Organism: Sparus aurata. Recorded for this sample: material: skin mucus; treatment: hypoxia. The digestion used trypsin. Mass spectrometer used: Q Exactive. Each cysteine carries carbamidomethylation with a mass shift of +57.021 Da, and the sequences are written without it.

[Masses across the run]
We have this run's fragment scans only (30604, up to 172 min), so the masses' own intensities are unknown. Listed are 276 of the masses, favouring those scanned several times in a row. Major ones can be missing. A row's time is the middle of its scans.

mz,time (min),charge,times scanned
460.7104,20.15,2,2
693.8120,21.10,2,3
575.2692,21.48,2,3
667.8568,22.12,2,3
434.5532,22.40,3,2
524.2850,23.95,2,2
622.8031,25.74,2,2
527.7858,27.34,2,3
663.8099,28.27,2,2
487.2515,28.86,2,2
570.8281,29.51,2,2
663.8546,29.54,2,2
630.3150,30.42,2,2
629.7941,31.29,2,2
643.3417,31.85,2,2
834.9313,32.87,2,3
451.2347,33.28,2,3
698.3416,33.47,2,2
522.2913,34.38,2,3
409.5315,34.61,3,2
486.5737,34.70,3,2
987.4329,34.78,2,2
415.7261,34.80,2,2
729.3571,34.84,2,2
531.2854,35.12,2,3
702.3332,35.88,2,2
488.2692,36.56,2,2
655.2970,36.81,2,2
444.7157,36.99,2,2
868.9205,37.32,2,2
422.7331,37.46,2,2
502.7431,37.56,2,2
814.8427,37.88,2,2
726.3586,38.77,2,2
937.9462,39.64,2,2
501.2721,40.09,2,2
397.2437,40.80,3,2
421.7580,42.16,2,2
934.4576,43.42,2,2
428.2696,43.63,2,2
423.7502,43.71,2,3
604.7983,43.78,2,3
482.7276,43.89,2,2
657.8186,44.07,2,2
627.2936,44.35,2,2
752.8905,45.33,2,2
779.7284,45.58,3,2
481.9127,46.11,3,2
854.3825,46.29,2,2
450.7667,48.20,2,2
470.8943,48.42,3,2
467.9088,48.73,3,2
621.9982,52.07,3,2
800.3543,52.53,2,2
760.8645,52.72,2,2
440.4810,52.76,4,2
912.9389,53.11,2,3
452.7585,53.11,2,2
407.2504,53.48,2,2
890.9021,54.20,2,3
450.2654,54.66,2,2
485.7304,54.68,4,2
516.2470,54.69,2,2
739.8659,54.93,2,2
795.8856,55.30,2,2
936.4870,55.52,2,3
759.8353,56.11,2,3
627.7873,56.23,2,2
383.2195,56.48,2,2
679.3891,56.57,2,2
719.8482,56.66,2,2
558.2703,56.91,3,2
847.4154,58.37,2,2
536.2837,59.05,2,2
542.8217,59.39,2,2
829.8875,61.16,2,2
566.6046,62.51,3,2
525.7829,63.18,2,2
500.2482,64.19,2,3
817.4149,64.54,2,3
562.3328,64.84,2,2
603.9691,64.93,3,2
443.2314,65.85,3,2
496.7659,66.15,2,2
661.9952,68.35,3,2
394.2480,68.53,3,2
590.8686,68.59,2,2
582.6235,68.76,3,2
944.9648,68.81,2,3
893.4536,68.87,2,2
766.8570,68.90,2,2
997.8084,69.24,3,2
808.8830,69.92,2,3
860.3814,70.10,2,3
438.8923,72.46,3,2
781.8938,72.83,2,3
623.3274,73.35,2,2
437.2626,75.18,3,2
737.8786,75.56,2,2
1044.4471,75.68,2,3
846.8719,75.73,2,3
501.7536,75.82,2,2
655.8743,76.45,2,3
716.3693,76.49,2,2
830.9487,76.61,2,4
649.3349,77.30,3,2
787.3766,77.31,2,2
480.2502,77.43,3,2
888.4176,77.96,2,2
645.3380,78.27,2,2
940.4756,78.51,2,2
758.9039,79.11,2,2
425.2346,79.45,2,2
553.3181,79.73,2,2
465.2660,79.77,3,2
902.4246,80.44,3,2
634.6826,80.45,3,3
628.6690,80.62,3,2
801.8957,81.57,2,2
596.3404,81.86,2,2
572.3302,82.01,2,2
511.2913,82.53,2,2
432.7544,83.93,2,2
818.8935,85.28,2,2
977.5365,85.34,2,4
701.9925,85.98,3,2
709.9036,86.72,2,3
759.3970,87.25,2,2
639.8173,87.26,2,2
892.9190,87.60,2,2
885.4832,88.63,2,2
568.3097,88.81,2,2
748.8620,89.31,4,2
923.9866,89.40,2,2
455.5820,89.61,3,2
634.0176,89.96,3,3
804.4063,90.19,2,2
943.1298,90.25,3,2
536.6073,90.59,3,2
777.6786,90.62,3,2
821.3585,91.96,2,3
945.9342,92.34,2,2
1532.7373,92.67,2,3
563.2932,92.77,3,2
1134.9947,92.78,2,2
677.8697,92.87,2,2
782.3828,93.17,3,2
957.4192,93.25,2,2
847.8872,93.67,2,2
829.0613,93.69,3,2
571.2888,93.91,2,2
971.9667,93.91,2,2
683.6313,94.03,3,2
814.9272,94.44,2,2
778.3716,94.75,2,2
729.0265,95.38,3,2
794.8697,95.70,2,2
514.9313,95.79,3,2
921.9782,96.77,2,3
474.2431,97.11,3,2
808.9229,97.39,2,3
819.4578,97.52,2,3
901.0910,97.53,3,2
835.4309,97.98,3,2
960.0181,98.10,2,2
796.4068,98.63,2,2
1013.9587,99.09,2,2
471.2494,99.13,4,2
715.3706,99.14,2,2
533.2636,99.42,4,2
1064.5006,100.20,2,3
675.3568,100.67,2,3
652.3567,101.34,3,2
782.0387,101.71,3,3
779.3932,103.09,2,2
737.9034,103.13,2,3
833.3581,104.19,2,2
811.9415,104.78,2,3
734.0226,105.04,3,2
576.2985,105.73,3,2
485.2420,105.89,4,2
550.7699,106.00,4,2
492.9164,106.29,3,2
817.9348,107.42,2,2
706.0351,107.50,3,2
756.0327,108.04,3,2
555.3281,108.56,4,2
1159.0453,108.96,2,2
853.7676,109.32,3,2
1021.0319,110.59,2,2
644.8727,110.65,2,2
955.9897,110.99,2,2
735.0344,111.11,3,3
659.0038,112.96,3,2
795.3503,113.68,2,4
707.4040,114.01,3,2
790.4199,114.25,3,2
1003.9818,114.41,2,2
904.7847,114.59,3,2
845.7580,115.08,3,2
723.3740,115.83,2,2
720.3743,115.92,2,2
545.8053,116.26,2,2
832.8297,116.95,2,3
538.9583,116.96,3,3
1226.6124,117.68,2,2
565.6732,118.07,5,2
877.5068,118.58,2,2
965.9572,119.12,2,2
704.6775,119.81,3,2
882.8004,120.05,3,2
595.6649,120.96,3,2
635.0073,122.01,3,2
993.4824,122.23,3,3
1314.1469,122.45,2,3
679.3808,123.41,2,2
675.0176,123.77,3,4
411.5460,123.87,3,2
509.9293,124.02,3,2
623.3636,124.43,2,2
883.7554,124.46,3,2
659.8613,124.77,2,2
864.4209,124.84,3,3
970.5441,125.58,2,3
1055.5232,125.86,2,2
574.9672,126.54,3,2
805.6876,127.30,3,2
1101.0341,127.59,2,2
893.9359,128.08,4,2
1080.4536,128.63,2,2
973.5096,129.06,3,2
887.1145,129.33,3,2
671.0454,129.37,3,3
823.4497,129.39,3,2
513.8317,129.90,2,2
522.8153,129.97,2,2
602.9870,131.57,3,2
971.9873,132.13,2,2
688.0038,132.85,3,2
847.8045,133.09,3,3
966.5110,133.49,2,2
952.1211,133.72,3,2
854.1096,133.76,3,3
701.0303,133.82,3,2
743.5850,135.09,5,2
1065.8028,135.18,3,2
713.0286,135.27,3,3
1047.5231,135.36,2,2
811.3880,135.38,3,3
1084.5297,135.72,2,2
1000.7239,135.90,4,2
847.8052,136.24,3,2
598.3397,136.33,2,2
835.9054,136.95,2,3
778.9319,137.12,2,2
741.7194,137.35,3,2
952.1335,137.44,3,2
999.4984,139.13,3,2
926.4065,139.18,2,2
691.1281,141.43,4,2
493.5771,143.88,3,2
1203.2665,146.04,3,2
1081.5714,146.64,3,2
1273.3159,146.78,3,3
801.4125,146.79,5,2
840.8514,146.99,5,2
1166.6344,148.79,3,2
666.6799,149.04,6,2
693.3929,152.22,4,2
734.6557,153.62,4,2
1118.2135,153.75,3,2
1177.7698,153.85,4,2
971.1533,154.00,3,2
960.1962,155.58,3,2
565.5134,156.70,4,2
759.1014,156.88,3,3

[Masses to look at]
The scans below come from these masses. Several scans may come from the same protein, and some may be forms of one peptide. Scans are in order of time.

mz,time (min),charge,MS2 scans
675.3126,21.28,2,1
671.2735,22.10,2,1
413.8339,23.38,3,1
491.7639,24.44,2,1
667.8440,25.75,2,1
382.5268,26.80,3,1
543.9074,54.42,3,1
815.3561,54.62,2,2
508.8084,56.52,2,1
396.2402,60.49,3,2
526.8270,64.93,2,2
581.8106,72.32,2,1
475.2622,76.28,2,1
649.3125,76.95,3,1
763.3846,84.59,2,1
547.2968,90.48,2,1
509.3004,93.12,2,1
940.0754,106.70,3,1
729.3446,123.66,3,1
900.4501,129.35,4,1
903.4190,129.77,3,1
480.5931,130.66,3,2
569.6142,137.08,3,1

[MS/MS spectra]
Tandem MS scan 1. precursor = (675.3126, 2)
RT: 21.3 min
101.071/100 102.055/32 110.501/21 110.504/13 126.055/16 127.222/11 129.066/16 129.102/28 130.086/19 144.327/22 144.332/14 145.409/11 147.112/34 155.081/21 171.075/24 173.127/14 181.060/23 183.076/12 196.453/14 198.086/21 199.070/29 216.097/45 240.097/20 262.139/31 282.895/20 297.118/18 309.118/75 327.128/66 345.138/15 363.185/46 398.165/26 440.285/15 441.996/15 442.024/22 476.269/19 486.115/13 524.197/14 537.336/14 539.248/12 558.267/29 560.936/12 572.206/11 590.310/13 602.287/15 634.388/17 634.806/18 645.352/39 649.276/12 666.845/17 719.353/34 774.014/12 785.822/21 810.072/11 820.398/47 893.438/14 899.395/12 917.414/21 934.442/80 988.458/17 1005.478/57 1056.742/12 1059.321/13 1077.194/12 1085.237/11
Annotation:
- 147.112: y1+
- 262.139: y2+
- 363.185: y3+
- 476.269: y4+
- 590.310: y5+
- 719.353: y6+
- 820.398: y7+
- 934.442: y8+
- 1005.478: y9+
- 345.138: b3+
- 129.102: y1-H2O+
- 130.086: y1-NH3+
- 917.414: y8-NH3+
- 988.458: y9-NH3+
- 558.267: y10-H2O++
- 199.070: b2-H2O+
- 327.128: b3-H2O+
- 398.165: b4-H2O+
- 102.055: a1+
- 198.086: int SQ-H2O
- 216.097: int SQ
- 101.071: imm(Q)
Best hit: ESQANTENLTDK - 0.99
From: N-alpha-acetyltransferase 15, NatA auxiliary subunit a (NAA15, A0A671VA13)

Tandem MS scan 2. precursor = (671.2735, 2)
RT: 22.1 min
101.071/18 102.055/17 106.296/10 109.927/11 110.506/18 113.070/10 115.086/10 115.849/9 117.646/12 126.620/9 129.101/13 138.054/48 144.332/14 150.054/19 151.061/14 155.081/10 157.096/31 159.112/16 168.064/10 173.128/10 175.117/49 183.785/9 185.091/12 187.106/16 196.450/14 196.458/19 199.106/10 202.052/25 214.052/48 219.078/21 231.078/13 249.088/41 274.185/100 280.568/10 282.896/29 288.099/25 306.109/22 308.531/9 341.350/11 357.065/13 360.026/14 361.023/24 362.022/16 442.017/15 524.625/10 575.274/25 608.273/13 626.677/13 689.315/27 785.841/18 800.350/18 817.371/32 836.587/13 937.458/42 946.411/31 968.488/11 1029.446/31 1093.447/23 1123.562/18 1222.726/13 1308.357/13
Annotation:
- 175.117: y1+
- 274.185: y2+
- 575.274: y5+
- 689.315: y6+
- 817.371: y7+
- 946.411: y8+
- 1093.447: y9+
- 249.088: b2+
- 800.350: y7-NH3+
- 1029.446: y9-CH4SO+
- 185.091: b2-CH4SO+
- 231.078: b2-H2O+
- 101.071: imm(Q)
- 102.055: imm(E)
Best hit: TM[+15.9949]M[+15.9949]EQNGEDVR - 0.99
From: Apolipoprotein Eb (apoeb, A0A2R2UKZ3)

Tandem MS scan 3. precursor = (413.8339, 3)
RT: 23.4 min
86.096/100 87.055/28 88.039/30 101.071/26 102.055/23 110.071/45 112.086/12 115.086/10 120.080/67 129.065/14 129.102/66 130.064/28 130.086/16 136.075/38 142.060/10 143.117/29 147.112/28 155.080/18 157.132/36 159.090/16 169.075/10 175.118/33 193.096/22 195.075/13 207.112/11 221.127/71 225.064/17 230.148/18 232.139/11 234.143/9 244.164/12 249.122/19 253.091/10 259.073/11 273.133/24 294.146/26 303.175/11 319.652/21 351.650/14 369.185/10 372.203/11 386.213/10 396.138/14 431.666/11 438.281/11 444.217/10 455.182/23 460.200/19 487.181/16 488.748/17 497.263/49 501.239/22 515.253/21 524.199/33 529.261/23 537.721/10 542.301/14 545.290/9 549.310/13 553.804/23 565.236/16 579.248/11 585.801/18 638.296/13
Annotation:
- 175.118: y1+
- 232.139: y2+
- 565.236: y5+
- 351.650: y6++
- 431.666: y7++
- 249.122: b2+
- 444.217: y4-CH4SO+
- 501.239: y5-CH4SO+
- 638.296: y6-CH4SO+
- 319.652: y6-CH4SO++
- 487.181: y8-H2O++
- 221.127: a2+
- 102.055: imm(E)
- 110.071: imm(H)
- 112.086: imm(R-NH3)
- 120.080: imm(F)
Best hit: TFECHGM[+15.9949]EGR - 0.99
From: F5/8 type C domain-containing protein (A0A671TNG7)

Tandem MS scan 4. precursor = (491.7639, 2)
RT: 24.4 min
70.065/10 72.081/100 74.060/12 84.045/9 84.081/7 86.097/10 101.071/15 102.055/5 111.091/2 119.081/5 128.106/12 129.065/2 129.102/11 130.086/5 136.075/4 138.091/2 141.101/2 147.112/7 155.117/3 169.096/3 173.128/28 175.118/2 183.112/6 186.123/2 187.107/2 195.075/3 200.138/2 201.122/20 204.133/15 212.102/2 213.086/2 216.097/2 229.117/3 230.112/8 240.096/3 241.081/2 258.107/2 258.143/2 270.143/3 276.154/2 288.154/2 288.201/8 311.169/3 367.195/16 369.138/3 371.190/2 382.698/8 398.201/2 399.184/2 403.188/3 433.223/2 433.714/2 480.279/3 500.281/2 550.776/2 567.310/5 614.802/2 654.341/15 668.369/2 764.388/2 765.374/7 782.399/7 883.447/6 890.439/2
Annotation:
- 147.112: y1+
- 204.133: y2+
- 367.195: y3+
- 480.279: y4+
- 567.310: y5+
- 654.341: y6+
- 782.399: y7+
- 883.447: y8+
- 201.122: b2+
- 129.102: y1-H2O+
- 130.086: y1-NH3+
- 186.123: y2-H2O+
- 187.107: y2-NH3+
- 764.388: y7-H2O+
- 765.374: y7-NH3+
- 382.698: y7-H2O++
- 433.223: y8-H2O++
- 433.714: y8-NH3++
- 183.112: b2-H2O+
- 311.169: b3-H2O+
- 398.201: b4-H2O+
- 399.184: b4-NH3+
- 173.128: a2+
- 212.102: int TQ-H2O
- 216.097: int QS
- 230.112: int TQ
- 270.143: int SSL-H2O
- 288.154: int SSL
- 72.081: imm(V)
- 74.060: imm(T)
- 84.045: imm(Q-NH3)
- 84.081: imm(K-NH3)
- 86.097: imm(L/I)
- 101.071: imm(Q)
- 136.075: imm(Y)
Best hit: VTQSSLYGK - 0.99
From: F5/8 type C domain-containing protein (A0A671TNG7)

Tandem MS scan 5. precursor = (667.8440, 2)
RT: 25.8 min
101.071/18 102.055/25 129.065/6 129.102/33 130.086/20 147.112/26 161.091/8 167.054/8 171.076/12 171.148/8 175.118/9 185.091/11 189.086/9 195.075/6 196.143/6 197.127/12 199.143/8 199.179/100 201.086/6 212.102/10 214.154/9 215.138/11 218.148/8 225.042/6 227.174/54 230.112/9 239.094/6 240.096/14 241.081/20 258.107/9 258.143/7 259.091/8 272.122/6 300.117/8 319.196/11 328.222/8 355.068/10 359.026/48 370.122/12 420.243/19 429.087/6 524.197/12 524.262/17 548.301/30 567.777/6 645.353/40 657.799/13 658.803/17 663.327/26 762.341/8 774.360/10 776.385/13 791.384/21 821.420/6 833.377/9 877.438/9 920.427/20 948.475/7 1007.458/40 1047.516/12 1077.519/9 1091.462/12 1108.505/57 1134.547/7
Annotation:
- 147.112: y1+
- 218.148: y2+
- 319.196: y3+
- 420.243: y4+
- 548.301: y6+
- 663.327: y7+
- 791.384: y8+
- 920.427: y9+
- 1007.458: y10+
- 1108.505: y11+
- 227.174: b2+
- 328.222: b3+
- 129.102: y1-H2O+
- 130.086: y1-NH3+
- 774.360: y8-NH3+
- 199.179: a2+
- 129.065: int GA
- 161.091: int TS-CO
- 171.076: int TS-H2O
- 189.086: int TS
- 197.127: int LT-H2O
- 212.102: int GAT-H2O
- 215.138: int LT
- 230.112: int GAT
- 240.096: int EQ-H2O
- 258.107: int EQ
- 101.071: imm(Q)
- 102.055: imm(E)
Best hit: LLTSEQDGATTAK - 0.99
From: Ribosome binding protein 1b (LOC115581698, A0A671V3Q8)

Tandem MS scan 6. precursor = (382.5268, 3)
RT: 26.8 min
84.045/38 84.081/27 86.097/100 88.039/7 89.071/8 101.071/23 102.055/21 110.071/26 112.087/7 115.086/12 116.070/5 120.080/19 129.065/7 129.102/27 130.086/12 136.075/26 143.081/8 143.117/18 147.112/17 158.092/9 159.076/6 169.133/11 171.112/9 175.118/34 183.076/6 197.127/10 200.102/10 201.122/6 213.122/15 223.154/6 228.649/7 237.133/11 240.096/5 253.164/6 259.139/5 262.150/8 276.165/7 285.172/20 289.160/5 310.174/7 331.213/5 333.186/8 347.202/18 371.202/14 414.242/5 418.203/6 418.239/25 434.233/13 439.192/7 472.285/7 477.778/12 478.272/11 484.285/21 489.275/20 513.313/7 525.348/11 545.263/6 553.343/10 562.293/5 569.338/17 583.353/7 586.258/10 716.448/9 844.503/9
Annotation:
- 175.118: y1+
- 276.165: y2+
- 347.202: y3+
- 418.239: y4+
- 489.275: y5+
- 237.133: b2+
- 439.192: b4+
- 586.258: b5+
- 158.092: y1-NH3+
- 259.139: y2-NH3+
- 88.039: imm(D)
- 110.071: imm(H)
- 112.087: imm(R-NH3)
- 120.080: imm(F)
Best hit: VHSDFAAAATR - 0.99
From: Clustered mitochondria protein homolog (CLUH, A0A671XM97)

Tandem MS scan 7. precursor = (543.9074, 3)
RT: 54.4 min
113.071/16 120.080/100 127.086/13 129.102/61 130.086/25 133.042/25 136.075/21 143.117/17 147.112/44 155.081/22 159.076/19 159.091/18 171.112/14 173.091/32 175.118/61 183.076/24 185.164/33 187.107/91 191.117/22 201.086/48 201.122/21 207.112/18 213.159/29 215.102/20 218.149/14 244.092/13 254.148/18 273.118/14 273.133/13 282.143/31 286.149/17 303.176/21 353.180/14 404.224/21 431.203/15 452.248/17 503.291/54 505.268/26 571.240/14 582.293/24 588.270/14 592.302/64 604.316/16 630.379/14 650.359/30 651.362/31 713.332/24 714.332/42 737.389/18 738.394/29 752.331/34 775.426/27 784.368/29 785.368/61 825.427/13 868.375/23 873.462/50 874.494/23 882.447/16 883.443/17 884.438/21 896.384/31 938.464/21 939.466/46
Annotation:
- 175.118: y1+
- 303.176: y2+
- 404.224: y3+
- 505.268: y4+
- 592.302: y5+
- 752.331: y6+
- 896.384: y8+
- 159.076: b2+
- 273.118: b3+
- 286.149: y2-NH3+
- 120.080: imm(F)
- 133.042: imm(C(cam))
- 159.091: imm(W)
Best hit: ASNWFQGSCSTTQR - 0.99
From: F5/8 type C domain-containing protein (A0A671TNG7)

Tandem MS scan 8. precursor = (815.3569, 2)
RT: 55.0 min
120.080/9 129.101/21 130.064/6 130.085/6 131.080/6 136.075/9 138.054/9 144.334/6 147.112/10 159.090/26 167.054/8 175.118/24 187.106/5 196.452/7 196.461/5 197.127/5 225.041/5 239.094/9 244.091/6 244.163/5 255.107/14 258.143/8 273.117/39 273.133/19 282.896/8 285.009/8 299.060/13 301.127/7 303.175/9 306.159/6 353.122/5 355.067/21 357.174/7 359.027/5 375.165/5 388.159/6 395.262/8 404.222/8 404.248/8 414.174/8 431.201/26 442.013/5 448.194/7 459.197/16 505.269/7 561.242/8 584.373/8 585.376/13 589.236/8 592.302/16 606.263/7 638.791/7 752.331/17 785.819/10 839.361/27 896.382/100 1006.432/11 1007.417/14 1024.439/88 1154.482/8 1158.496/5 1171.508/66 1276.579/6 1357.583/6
The same neutral mass as scan 7, at another charge. Shared peaks include that scan's b3+, y1+, y2+, y3+, y4+, y5+, y6+ and y8+.
Annotation:
- 175.118: y1+
- 303.175: y2+
- 404.222: y3+
- 505.269: y4+
- 592.302: y5+
- 752.331: y6+
- 839.361: y7+
- 896.382: y8+
- 1024.439: y9+
- 1171.508: y10+
- 1357.583: y11+
- 273.117: b3+
- 459.197: b4+
- 606.263: b5+
- 1006.432: y9-H2O+
- 1007.417: y9-NH3+
- 1154.482: y10-NH3+
- 255.107: b3-H2O+
- 589.236: b5-NH3+
- 131.080: a2+
- 431.201: a4+
- 273.133: int NW-CO
- 301.127: int NW
- 388.159: int SNW
- 448.194: int NWF
- 120.080: imm(F)
- 159.090: imm(W)
Best hit: ASNWFQGSCSTTQR - 0.99
From: F5/8 type C domain-containing protein (A0A671TNG7)

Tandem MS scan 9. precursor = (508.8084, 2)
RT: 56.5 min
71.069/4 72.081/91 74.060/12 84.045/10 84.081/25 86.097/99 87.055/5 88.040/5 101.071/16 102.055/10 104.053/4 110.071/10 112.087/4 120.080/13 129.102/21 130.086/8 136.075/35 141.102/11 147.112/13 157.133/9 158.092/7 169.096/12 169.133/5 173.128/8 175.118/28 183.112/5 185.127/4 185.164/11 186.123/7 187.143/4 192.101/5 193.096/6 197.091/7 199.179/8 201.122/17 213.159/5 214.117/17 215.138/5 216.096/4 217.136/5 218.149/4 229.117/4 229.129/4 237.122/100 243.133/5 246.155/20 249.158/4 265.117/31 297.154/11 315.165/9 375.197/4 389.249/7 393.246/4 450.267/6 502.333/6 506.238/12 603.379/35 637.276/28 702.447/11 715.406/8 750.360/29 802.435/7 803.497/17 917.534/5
Annotation:
- 175.118: y1+
- 389.249: y3+
- 502.333: y4+
- 603.379: y5+
- 702.447: y6+
- 803.497: y7+
- 917.534: y8+
- 214.117: b2+
- 315.165: b3+
- 158.092: y1-NH3+
- 393.246: y7-H2O++
- 450.267: y8-H2O++
- 197.091: b2-NH3+
- 297.154: b3-H2O+
- 186.123: a2+
- 72.081: imm(V)
- 74.060: imm(T)
- 86.097: imm(L/I)
- 87.055: imm(N)
- 112.087: imm(R-NH3)
Best hit: VNTVTITIR - 0.99
From: F5/8 type C domain-containing protein (A0A671TNG7)
Probable second peptide in the scan: TYIMMEAR/2 at m/z 507.74, with y2+ 246.155, b2+ 265.117, y3+ 375.197, y4+ 506.238, y5+ 637.276, y6+ 750.360

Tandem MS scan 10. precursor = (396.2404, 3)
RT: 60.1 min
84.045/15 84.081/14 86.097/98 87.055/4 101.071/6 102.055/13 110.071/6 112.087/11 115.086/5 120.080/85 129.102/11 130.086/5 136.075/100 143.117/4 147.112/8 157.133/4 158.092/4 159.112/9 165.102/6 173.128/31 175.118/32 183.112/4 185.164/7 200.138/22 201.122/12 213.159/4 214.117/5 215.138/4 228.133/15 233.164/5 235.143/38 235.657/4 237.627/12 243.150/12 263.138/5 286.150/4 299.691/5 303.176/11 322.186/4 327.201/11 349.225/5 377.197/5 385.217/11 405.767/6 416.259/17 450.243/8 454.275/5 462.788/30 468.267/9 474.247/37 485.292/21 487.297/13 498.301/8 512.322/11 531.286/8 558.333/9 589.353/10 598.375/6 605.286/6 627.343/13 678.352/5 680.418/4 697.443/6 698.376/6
Annotation:
- 175.118: y1+
- 485.292: y4+
- 243.150: y4++
- 598.375: y5+
- 299.691: y5++
- 697.443: y6+
- 349.225: y6++
- 405.767: y7++
- 462.788: y8++
- 512.322: y9++
- 263.138: b2+
- 158.092: y1-NH3+
- 468.267: y4-NH3+
- 680.418: y6-NH3+
- 454.275: y8-NH3++
- 235.143: a2+
- 185.164: int IV-CO
- 200.138: int NI-CO
- 213.159: int IV
- 214.117: int VN
- 228.133: int NI
- 327.201: int VNI
- 86.097: imm(L/I)
- 87.055: imm(N)
- 112.087: imm(R-NH3)
- 136.075: imm(Y)
Best hit: YVNIVIPGRR - 0.99
From: F5/8 type C domain-containing protein (A0A671TNG7)
Probable second peptide in the scan: IRDLEAALQR/3 at m/z 395.56, with y2+ 303.176, b3+ 385.217, y3+ 416.259, y4+ 487.297, b4+ 498.301, y5+ 558.333, b5+ 627.343, b6+ 698.376

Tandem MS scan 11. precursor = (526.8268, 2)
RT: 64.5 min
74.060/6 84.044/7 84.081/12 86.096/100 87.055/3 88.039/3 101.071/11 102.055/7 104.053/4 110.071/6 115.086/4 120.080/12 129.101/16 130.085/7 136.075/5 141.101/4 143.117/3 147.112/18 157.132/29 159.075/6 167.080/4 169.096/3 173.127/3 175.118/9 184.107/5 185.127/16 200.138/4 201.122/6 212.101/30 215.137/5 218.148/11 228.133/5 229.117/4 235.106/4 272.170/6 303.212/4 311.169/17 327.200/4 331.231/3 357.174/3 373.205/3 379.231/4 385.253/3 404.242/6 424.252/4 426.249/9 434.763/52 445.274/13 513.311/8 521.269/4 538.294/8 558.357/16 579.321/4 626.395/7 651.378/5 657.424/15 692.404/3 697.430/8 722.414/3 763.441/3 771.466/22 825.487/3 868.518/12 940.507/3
Annotation:
- 147.112: y1+
- 218.148: y2+
- 331.231: y3+
- 445.274: y4+
- 558.357: y5+
- 657.424: y6+
- 771.466: y7+
- 868.518: y8+
- 434.763: y8++
- 185.127: b2+
- 722.414: b7+
- 129.101: y1-H2O+
- 130.085: y1-NH3+
- 200.138: y2-H2O+
- 201.122: y2-NH3+
- 426.249: y8-NH3++
- 157.132: a2+
- 141.101: int AP-CO
- 169.096: int AP
- 184.107: int PN-CO
- 212.101: int PN
- 228.133: int IN
- 311.169: int PNV
- 327.200: int NVI
- 424.252: int PNVI
- 538.294: int PNVIN
- 651.378: int PNVINI
- 84.081: imm(K-NH3)
- 86.096: imm(L/I)
- 87.055: imm(N)
Best hit: IAPNVINIAK - 0.99
From: a variant or close relative of F5/8 type C domain-containing protein (A0A671TNG7)

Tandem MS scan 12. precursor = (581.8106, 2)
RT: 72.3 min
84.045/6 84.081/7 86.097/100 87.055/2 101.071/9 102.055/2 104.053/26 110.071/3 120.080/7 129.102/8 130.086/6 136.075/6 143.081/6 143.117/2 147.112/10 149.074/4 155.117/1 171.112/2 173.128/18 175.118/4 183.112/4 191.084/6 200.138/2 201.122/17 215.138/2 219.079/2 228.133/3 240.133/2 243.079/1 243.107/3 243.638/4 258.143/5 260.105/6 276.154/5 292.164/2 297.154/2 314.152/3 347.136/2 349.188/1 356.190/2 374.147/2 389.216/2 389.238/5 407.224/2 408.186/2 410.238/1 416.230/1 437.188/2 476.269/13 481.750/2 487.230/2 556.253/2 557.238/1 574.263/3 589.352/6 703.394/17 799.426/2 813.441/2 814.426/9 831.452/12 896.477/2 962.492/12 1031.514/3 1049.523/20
Annotation:
- 147.112: y1+
- 276.154: y2+
- 389.238: y3+
- 476.269: y4+
- 589.352: y5+
- 703.394: y6+
- 831.452: y7+
- 416.230: y7++
- 962.492: y8+
- 481.750: y8++
- 1049.523: y9+
- 201.122: b2+
- 574.263: b5+
- 129.102: y1-H2O+
- 130.086: y1-NH3+
- 258.143: y2-H2O+
- 813.441: y7-H2O+
- 814.426: y7-NH3+
- 407.224: y7-H2O++
- 1031.514: y9-H2O+
- 183.112: b2-H2O+
- 314.152: b3-H2O+
- 556.253: b5-H2O+
- 557.238: b5-NH3+
- 173.128: a2+
- 191.084: int SM-CO
- 200.138: int NL-CO
- 219.079: int SM
- 228.133: int NL
- 243.107: int QN
- 260.105: int MQ
- 347.136: int SMQ
- 356.190: int QNL
- 374.147: int MQN
- 487.230: int MQNL
- 84.045: imm(E-H2O)
- 84.081: imm(K-NH3)
- 86.097: imm(L/I)
- 87.055: imm(N)
- 101.071: imm(Q)
- 102.055: imm(E)
- 104.053: imm(M)
Best hit: ISMQNLSLEK - 0.99
From: Oxysterol-binding protein (LOC115575913, A0A671TYZ2)

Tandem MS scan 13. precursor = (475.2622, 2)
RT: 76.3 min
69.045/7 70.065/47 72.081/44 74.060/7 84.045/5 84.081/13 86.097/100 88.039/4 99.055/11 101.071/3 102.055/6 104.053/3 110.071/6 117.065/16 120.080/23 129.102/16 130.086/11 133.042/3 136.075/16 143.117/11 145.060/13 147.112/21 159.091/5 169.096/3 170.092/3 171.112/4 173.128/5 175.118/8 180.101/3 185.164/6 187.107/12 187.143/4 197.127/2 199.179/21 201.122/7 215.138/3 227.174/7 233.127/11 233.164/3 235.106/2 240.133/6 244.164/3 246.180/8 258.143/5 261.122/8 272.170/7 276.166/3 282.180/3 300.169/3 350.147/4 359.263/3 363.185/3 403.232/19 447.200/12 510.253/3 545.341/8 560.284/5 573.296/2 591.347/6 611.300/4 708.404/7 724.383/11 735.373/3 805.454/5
Annotation:
- 147.112: y1+
- 246.180: y2+
- 359.263: y3+
- 545.341: y4+
- 708.404: y5+
- 805.454: y6+
- 403.232: y6++
- 145.060: b2+
- 129.102: y1-H2O+
- 130.086: y1-NH3+
- 117.065: a2+
- 233.127: int PY-CO
- 261.122: int PY
- 300.169: int WI
- 350.147: int YW
- 447.200: int PYW
- 560.284: int PYWI
- 70.065: imm(P)
- 72.081: imm(V)
- 84.081: imm(K-NH3)
- 86.097: imm(L/I)
- 136.075: imm(Y)
- 159.091: imm(W)
Best hit: GSPYWIVK - 0.99
From: Pro-cathepsin H (CTSH, A0A671XI91)

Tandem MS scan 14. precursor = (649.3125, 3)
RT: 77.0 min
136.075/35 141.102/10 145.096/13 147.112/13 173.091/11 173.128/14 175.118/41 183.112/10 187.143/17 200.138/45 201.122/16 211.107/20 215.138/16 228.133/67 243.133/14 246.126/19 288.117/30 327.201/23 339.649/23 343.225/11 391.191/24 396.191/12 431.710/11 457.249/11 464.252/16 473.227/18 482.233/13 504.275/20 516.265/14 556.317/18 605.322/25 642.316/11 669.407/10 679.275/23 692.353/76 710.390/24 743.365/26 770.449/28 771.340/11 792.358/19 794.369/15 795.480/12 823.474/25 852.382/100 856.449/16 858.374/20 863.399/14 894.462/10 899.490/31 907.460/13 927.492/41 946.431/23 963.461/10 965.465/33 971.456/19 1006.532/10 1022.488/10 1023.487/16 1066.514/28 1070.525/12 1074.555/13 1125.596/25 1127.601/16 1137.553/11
Annotation:
- 175.118: y1+
- 391.191: y3+
- 504.275: y4+
- 605.322: y5+
- 692.353: y6+
- 852.382: y7+
- 965.465: y8+
- 1066.514: y9+
- 1137.553: y10+
- 679.275: b6-NH3+
- 339.649: b6-H2O++
- 792.358: b7-NH3+
- 396.191: b7-H2O++
- 863.399: b8-NH3+
- 431.710: b8-H2O++
- 963.461: b9-H2O+
- 482.233: b9-H2O++
Best hit: QNTSHQLATLCSTLSER - 0.90
From: Oxysterol-binding protein (LOC115575913, A0A671TYZ2)
Probable second peptide in the scan: VQASLSANTFAITGHAETK/3 at m/z 649.33, with y1+ 147.112, b2+ 228.133, y6+ 642.316, y7+ 743.365, y8+ 856.449, y10+ 1074.555

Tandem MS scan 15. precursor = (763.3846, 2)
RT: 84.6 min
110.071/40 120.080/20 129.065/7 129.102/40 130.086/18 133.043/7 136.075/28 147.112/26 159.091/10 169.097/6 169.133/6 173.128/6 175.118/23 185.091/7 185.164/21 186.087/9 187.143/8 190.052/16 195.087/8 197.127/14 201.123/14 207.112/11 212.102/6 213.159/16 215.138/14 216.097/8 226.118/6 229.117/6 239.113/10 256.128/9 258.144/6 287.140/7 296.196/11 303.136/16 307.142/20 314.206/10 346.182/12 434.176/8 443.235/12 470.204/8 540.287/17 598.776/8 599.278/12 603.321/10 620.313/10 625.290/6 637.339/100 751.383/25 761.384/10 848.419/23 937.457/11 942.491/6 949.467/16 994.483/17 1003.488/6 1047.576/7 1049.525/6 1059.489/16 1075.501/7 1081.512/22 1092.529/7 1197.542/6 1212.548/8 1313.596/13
Annotation:
- 175.118: y1+
- 346.182: y3+
- 443.235: y4+
- 540.287: y5+
- 637.339: y6+
- 751.383: y7+
- 937.457: y8+
- 994.483: y9+
- 1081.512: y10+
- 1212.548: y11+
- 1313.596: y12+
- 213.159: b2+
- 314.206: b3+
- 620.313: y6-NH3+
- 296.196: b3-H2O+
- 185.164: a2+
- 159.091: imm(W)
Best hit: VLTMSGWNPPPGNR - 0.99
From: Clustered mitochondria protein homolog (CLUH, A0A671XM97)

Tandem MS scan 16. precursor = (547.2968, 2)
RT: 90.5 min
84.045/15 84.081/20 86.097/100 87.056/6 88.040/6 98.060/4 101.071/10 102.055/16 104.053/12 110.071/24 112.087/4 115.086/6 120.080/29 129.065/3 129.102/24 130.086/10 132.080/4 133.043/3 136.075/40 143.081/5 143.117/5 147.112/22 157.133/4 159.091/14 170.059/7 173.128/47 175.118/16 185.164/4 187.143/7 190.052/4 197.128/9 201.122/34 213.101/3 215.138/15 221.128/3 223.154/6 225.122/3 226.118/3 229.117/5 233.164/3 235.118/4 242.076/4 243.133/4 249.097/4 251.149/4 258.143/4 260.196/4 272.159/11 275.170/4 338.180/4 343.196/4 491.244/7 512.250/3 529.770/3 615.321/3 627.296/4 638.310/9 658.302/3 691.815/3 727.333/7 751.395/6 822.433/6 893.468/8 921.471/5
Annotation:
- 147.112: y1+
- 275.170: y2+
- 491.244: y4+
- 638.310: y5+
- 751.395: y6+
- 822.433: y7+
- 893.468: y8+
- 201.122: b2+
- 272.159: b3+
- 343.196: b4+
- 129.102: y1-H2O+
- 130.086: y1-NH3+
- 258.143: y2-NH3+
- 173.128: a2+
- 115.086: int AA-CO
- 143.081: int AA
- 84.045: imm(E-H2O)
- 84.081: imm(K-NH3)
- 86.097: imm(L/I)
- 101.071: imm(Q)
- 102.055: imm(E)
- 120.080: imm(F)
Best hit: SLAALFSEQK - 0.99
From: MYB binding protein (P160) 1a (MYBBP1A, A0A671TT56)

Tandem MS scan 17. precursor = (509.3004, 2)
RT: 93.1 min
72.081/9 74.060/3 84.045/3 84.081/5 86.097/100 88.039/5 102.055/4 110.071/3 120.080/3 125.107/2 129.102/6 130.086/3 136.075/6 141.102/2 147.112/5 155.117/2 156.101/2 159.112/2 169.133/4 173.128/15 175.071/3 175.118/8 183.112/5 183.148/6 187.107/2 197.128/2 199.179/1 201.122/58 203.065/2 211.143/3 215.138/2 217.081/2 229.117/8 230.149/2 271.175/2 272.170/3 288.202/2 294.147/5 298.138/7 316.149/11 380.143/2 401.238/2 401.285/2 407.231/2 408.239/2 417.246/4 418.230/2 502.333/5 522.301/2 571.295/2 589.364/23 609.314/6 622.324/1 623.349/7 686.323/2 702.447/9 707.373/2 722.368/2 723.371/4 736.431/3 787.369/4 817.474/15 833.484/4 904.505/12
Annotation:
- 175.118: y1+
- 288.202: y2+
- 401.285: y3+
- 502.333: y4+
- 589.364: y5+
- 702.447: y6+
- 817.474: y7+
- 904.505: y8+
- 201.122: b2+
- 316.149: b3+
- 271.175: y2-NH3+
- 183.112: b2-H2O+
- 298.138: b3-H2O+
- 173.128: a2+
- 175.071: int SD-CO
- 197.128: int TL-H2O
- 203.065: int SD
- 215.138: int TL
- 229.117: int DI
- 74.060: imm(T)
- 86.097: imm(L/I)
- 88.039: imm(D)
Best hit: LSDISTLLR - 0.99
From: Apolipoprotein Eb (apoeb, A0A2R2UKZ3)

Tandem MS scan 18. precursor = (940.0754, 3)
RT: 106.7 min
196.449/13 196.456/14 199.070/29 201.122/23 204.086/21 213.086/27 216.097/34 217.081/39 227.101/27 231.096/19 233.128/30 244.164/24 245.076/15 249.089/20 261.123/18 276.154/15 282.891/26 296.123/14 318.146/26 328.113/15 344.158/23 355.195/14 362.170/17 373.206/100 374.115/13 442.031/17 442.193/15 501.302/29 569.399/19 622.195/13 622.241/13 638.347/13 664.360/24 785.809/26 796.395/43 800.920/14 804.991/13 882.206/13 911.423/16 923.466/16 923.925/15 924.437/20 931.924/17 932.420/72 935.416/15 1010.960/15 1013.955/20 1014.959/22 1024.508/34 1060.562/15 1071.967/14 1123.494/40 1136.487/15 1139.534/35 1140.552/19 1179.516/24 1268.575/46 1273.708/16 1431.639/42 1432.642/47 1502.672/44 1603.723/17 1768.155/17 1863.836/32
Annotation:
- 276.154: y2+
- 373.206: y3+
- 501.302: y4+
- 664.360: y5+
- 923.466: y7+
- 1024.508: y8+
- 1139.534: y9+
- 1268.575: y10+
- 1431.639: y11+
- 1502.672: y12+
- 1603.723: y13+
- 1863.836: y15+
- 932.420: y15++
- 1013.955: y16++
- 318.146: b3+
- 355.195: y3-H2O+
- 362.170: int LM[+15.9949]T
- 374.115: int EED
- 1432.642: y11+ isotope
Best hit: GLM[+15.9949]TEEDYPYTAYEDTCVYKPEK - 0.99
From: Pro-cathepsin H (CTSH, A0A671XI91)

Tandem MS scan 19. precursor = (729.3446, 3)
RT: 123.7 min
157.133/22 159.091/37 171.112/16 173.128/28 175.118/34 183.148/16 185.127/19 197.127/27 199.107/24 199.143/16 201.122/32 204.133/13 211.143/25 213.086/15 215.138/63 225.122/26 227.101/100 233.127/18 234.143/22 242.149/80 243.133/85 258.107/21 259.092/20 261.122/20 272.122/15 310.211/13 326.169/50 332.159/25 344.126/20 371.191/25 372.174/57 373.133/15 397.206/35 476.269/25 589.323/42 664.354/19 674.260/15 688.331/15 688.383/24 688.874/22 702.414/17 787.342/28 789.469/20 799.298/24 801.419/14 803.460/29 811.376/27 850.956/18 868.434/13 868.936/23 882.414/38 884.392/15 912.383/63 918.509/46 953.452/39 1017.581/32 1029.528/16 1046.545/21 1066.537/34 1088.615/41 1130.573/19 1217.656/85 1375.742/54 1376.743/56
Annotation:
- 175.118: y1+
- 589.323: y5+
- 702.414: y6+
- 803.460: y7+
- 1046.545: y10+
- 799.298: b7+
- 912.383: b8+
- 1029.528: y10-NH3+
- 884.392: a8+
Best hit: DCLDHSALPMDGATLTEALR - 0.90
From: Clustered mitochondria protein homolog (CLUH, A0A671XM97)

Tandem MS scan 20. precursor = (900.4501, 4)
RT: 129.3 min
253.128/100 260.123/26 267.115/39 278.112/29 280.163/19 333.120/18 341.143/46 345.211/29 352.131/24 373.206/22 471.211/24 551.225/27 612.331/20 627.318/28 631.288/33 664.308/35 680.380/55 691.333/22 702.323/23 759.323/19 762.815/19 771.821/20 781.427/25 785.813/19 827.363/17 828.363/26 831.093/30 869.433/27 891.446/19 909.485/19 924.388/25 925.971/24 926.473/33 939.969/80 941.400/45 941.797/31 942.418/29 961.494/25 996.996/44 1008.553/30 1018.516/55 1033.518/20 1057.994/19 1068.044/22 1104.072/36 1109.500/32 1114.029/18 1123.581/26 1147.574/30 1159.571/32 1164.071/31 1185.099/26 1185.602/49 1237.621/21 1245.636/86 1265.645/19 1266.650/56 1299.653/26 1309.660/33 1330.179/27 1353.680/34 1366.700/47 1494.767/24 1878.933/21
Annotation:
- 691.333: y7+
- 1033.518: y11+
- 1366.700: y14+
- 869.433: y17++
- 925.971: y18++
- 961.494: y19++
- 1018.516: y20++
- 1068.044: y21++
- 1185.099: y23++
- 759.323: b8-H2O+
- 926.473: y18++ isotope
- 1185.602: y23++ isotope
Best hit: SNGTNTTTPQDIYAVNAISFHPVHGTLATVGSDGR - 0.90
From: Rae1 protein homolog (RAE1, A0A671TL94)

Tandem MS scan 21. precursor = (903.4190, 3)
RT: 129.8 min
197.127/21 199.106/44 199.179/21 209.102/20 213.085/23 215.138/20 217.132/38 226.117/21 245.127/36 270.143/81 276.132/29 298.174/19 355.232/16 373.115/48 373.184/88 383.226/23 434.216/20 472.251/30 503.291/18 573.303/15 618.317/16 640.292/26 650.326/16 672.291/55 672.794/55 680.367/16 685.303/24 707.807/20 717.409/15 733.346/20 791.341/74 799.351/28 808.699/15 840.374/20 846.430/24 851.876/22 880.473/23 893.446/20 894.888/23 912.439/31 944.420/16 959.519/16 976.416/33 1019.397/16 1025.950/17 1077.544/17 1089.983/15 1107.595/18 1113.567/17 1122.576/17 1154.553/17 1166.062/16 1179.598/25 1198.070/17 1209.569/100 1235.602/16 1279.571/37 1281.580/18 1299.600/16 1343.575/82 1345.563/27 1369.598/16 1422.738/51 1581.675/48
Annotation:
- 434.216: y3+
- 1019.397: y8+
- 1343.575: y11+
- 672.291: y11++
- 707.807: y12++
- 894.888: y15++
- 976.416: y16++
- 1025.950: y17++
- 1089.983: y18++
- 383.226: b4+
- 840.374: y7-CH4SO+
- 1279.571: y11-CH4SO+
- 640.292: y11-CH4SO++
- 944.420: y16-CH4SO++
- 355.232: a4+
- 672.794: y11++ isotope
Best hit: IATPFQVYSWTAPQVDHAM[+15.9949]DCVR - 0.85
From: Clustered mitochondria protein homolog (CLUH, A0A671XM97)

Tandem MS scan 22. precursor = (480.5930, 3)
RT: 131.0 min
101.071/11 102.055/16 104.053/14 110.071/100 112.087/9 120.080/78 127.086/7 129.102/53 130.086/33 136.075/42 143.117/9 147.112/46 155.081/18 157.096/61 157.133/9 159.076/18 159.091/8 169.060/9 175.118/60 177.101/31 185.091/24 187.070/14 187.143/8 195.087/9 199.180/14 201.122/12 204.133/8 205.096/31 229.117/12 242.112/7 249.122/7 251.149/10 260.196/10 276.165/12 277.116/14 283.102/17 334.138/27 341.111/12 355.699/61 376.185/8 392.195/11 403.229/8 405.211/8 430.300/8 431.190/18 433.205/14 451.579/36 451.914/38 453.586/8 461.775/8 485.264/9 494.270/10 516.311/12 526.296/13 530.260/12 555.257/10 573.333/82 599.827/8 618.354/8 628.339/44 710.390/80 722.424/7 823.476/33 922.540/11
Annotation:
- 175.118: y1+
- 403.229: y3+
- 516.311: y4+
- 573.333: y5+
- 710.390: y6+
- 355.699: y6++
- 823.476: y7+
- 922.540: y8+
- 461.775: y8++
- 526.296: y9++
- 599.827: y10++
- 628.339: y11++
- 451.579: y12+++
- 185.091: b2+
- 242.112: b3+
- 157.096: a2+
- 127.086: int PG-CO
- 155.081: int PG
- 177.101: int GF-CO
- 195.087: int HG
- 201.122: int EV-CO
- 205.096: int GF
- 229.117: int EV
- 249.122: int FE-CO
- 251.149: int IH
- 277.116: int FE
- 334.138: int GFE
- 376.185: int FEV
- 431.190: int PGFE
- 433.205: int GFEV
- 530.260: int PGFEV
- 102.055: imm(E)
- 110.071: imm(H)
- 112.087: imm(R-NH3)
- 120.080: imm(F)
- 451.914: y12+++ isotope
Best hit: SPGFEVIHGLLDR - 0.99
From: Elongation factor 1-beta (FARSB, A0A671XBF5)

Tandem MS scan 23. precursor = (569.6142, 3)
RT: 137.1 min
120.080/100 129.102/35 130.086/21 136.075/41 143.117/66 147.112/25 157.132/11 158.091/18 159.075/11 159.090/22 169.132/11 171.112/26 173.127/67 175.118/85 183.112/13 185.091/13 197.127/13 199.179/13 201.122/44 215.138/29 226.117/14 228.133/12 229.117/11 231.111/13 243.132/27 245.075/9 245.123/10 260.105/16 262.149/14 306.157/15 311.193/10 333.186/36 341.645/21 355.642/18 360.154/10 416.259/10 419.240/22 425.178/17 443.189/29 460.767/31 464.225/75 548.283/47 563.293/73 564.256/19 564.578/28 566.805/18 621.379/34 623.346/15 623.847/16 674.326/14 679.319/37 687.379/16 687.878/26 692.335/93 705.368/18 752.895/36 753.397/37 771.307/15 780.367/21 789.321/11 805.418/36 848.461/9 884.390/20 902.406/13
Annotation:
- 175.118: y1+
- 262.149: y2+
- 333.186: y3+
- 464.225: y4+
- 563.293: y5+
- 692.335: y6+
- 805.418: y7+
- 171.112: b2+
- 228.133: b3+
- 789.321: b8+
- 902.406: b9+
- 158.091: y1-NH3+
- 245.123: y2-NH3+
- 674.326: y6-H2O+
- 771.307: b8-H2O+
- 884.390: b9-H2O+
- 143.117: a2+
- 360.154: int EVM
Best hit: GLGTDEDTLIEVMASR - 0.99
From: Annexin (ANXA1, A0A671W6F6)

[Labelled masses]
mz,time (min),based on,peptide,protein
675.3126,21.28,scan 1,ESQANTENLTDK,NAA15
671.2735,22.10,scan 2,TM[+15.9949]M[+15.9949]EQNGEDVR,apoeb
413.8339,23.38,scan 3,TFECHGM[+15.9949]EGR,F5/8 type C domain-containing protein (A0A671TNG7)
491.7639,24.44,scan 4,VTQSSLYGK,F5/8 type C domain-containing protein (A0A671TNG7)
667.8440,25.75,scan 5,LLTSEQDGATTAK,Ribosome binding protein 1b (A0A671V3Q8)
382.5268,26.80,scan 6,VHSDFAAAATR,CLUH
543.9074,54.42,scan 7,ASNWFQGSCSTTQR,F5/8 type C domain-containing protein (A0A671TNG7)
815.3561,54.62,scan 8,ASNWFQGSCSTTQR,F5/8 type C domain-containing protein (A0A671TNG7)
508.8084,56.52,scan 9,VNTVTITIR,F5/8 type C domain-containing protein (A0A671TNG7)
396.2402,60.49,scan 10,YVNIVIPGRR,F5/8 type C domain-containing protein (A0A671TNG7)
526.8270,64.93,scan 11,IAPNVINIAK,a variant or close relative of F5/8 type C domain-containing protein (A0A671TNG7)
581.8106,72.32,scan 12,ISMQNLSLEK,Oxysterol-binding protein (A0A671TYZ2)
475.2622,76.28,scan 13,GSPYWIVK,CTSH
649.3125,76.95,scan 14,QNTSHQLATLCSTLSER,Oxysterol-binding protein (A0A671TYZ2)
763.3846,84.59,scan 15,VLTMSGWNPPPGNR,CLUH
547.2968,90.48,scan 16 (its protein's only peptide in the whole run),SLAALFSEQK,MYBBP1A (rests on one peptide)
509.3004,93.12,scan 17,LSDISTLLR,apoeb
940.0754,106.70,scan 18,GLM[+15.9949]TEEDYPYTAYEDTCVYKPEK,CTSH
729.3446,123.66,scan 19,DCLDHSALPMDGATLTEALR,CLUH
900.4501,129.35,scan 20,SNGTNTTTPQDIYAVNAISFHPVHGTLATVGSDGR,RAE1
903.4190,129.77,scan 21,IATPFQVYSWTAPQVDHAM[+15.9949]DCVR,CLUH
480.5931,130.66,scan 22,SPGFEVIHGLLDR,FARSB
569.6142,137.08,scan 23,GLGTDEDTLIEVMASR,ANXA1

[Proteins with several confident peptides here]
- Scans 2 and 17: 2 peptides of Apolipoprotein Eb (apoeb, A0A2R2UKZ3). These scans cover residues 129-139 and 201-209 of its 276 residues.
- Scans 3, 4, 7, 8, 9, 10 and 11: 6 peptides of F5/8 type C domain-containing protein (A0A671TNG7) or of its close relatives.
- Scans 6, 15, 19 and 21: 4 peptides of Clustered mitochondria protein homolog (CLUH, A0A671XM97). These scans cover residues 265-278, 361-383, 433-443 and 872-891 of its 1401 residues.
- Scans 12 and 14: 2 peptides of Oxysterol-binding protein (LOC115575913, A0A671TYZ2). These scans cover residues 300-309 and 413-429 of its 896 residues.
- Scans 13 and 18: 2 peptides of Pro-cathepsin H (CTSH, A0A671XI91). These scans cover residues 196-218 and 291-298 of its 331 residues.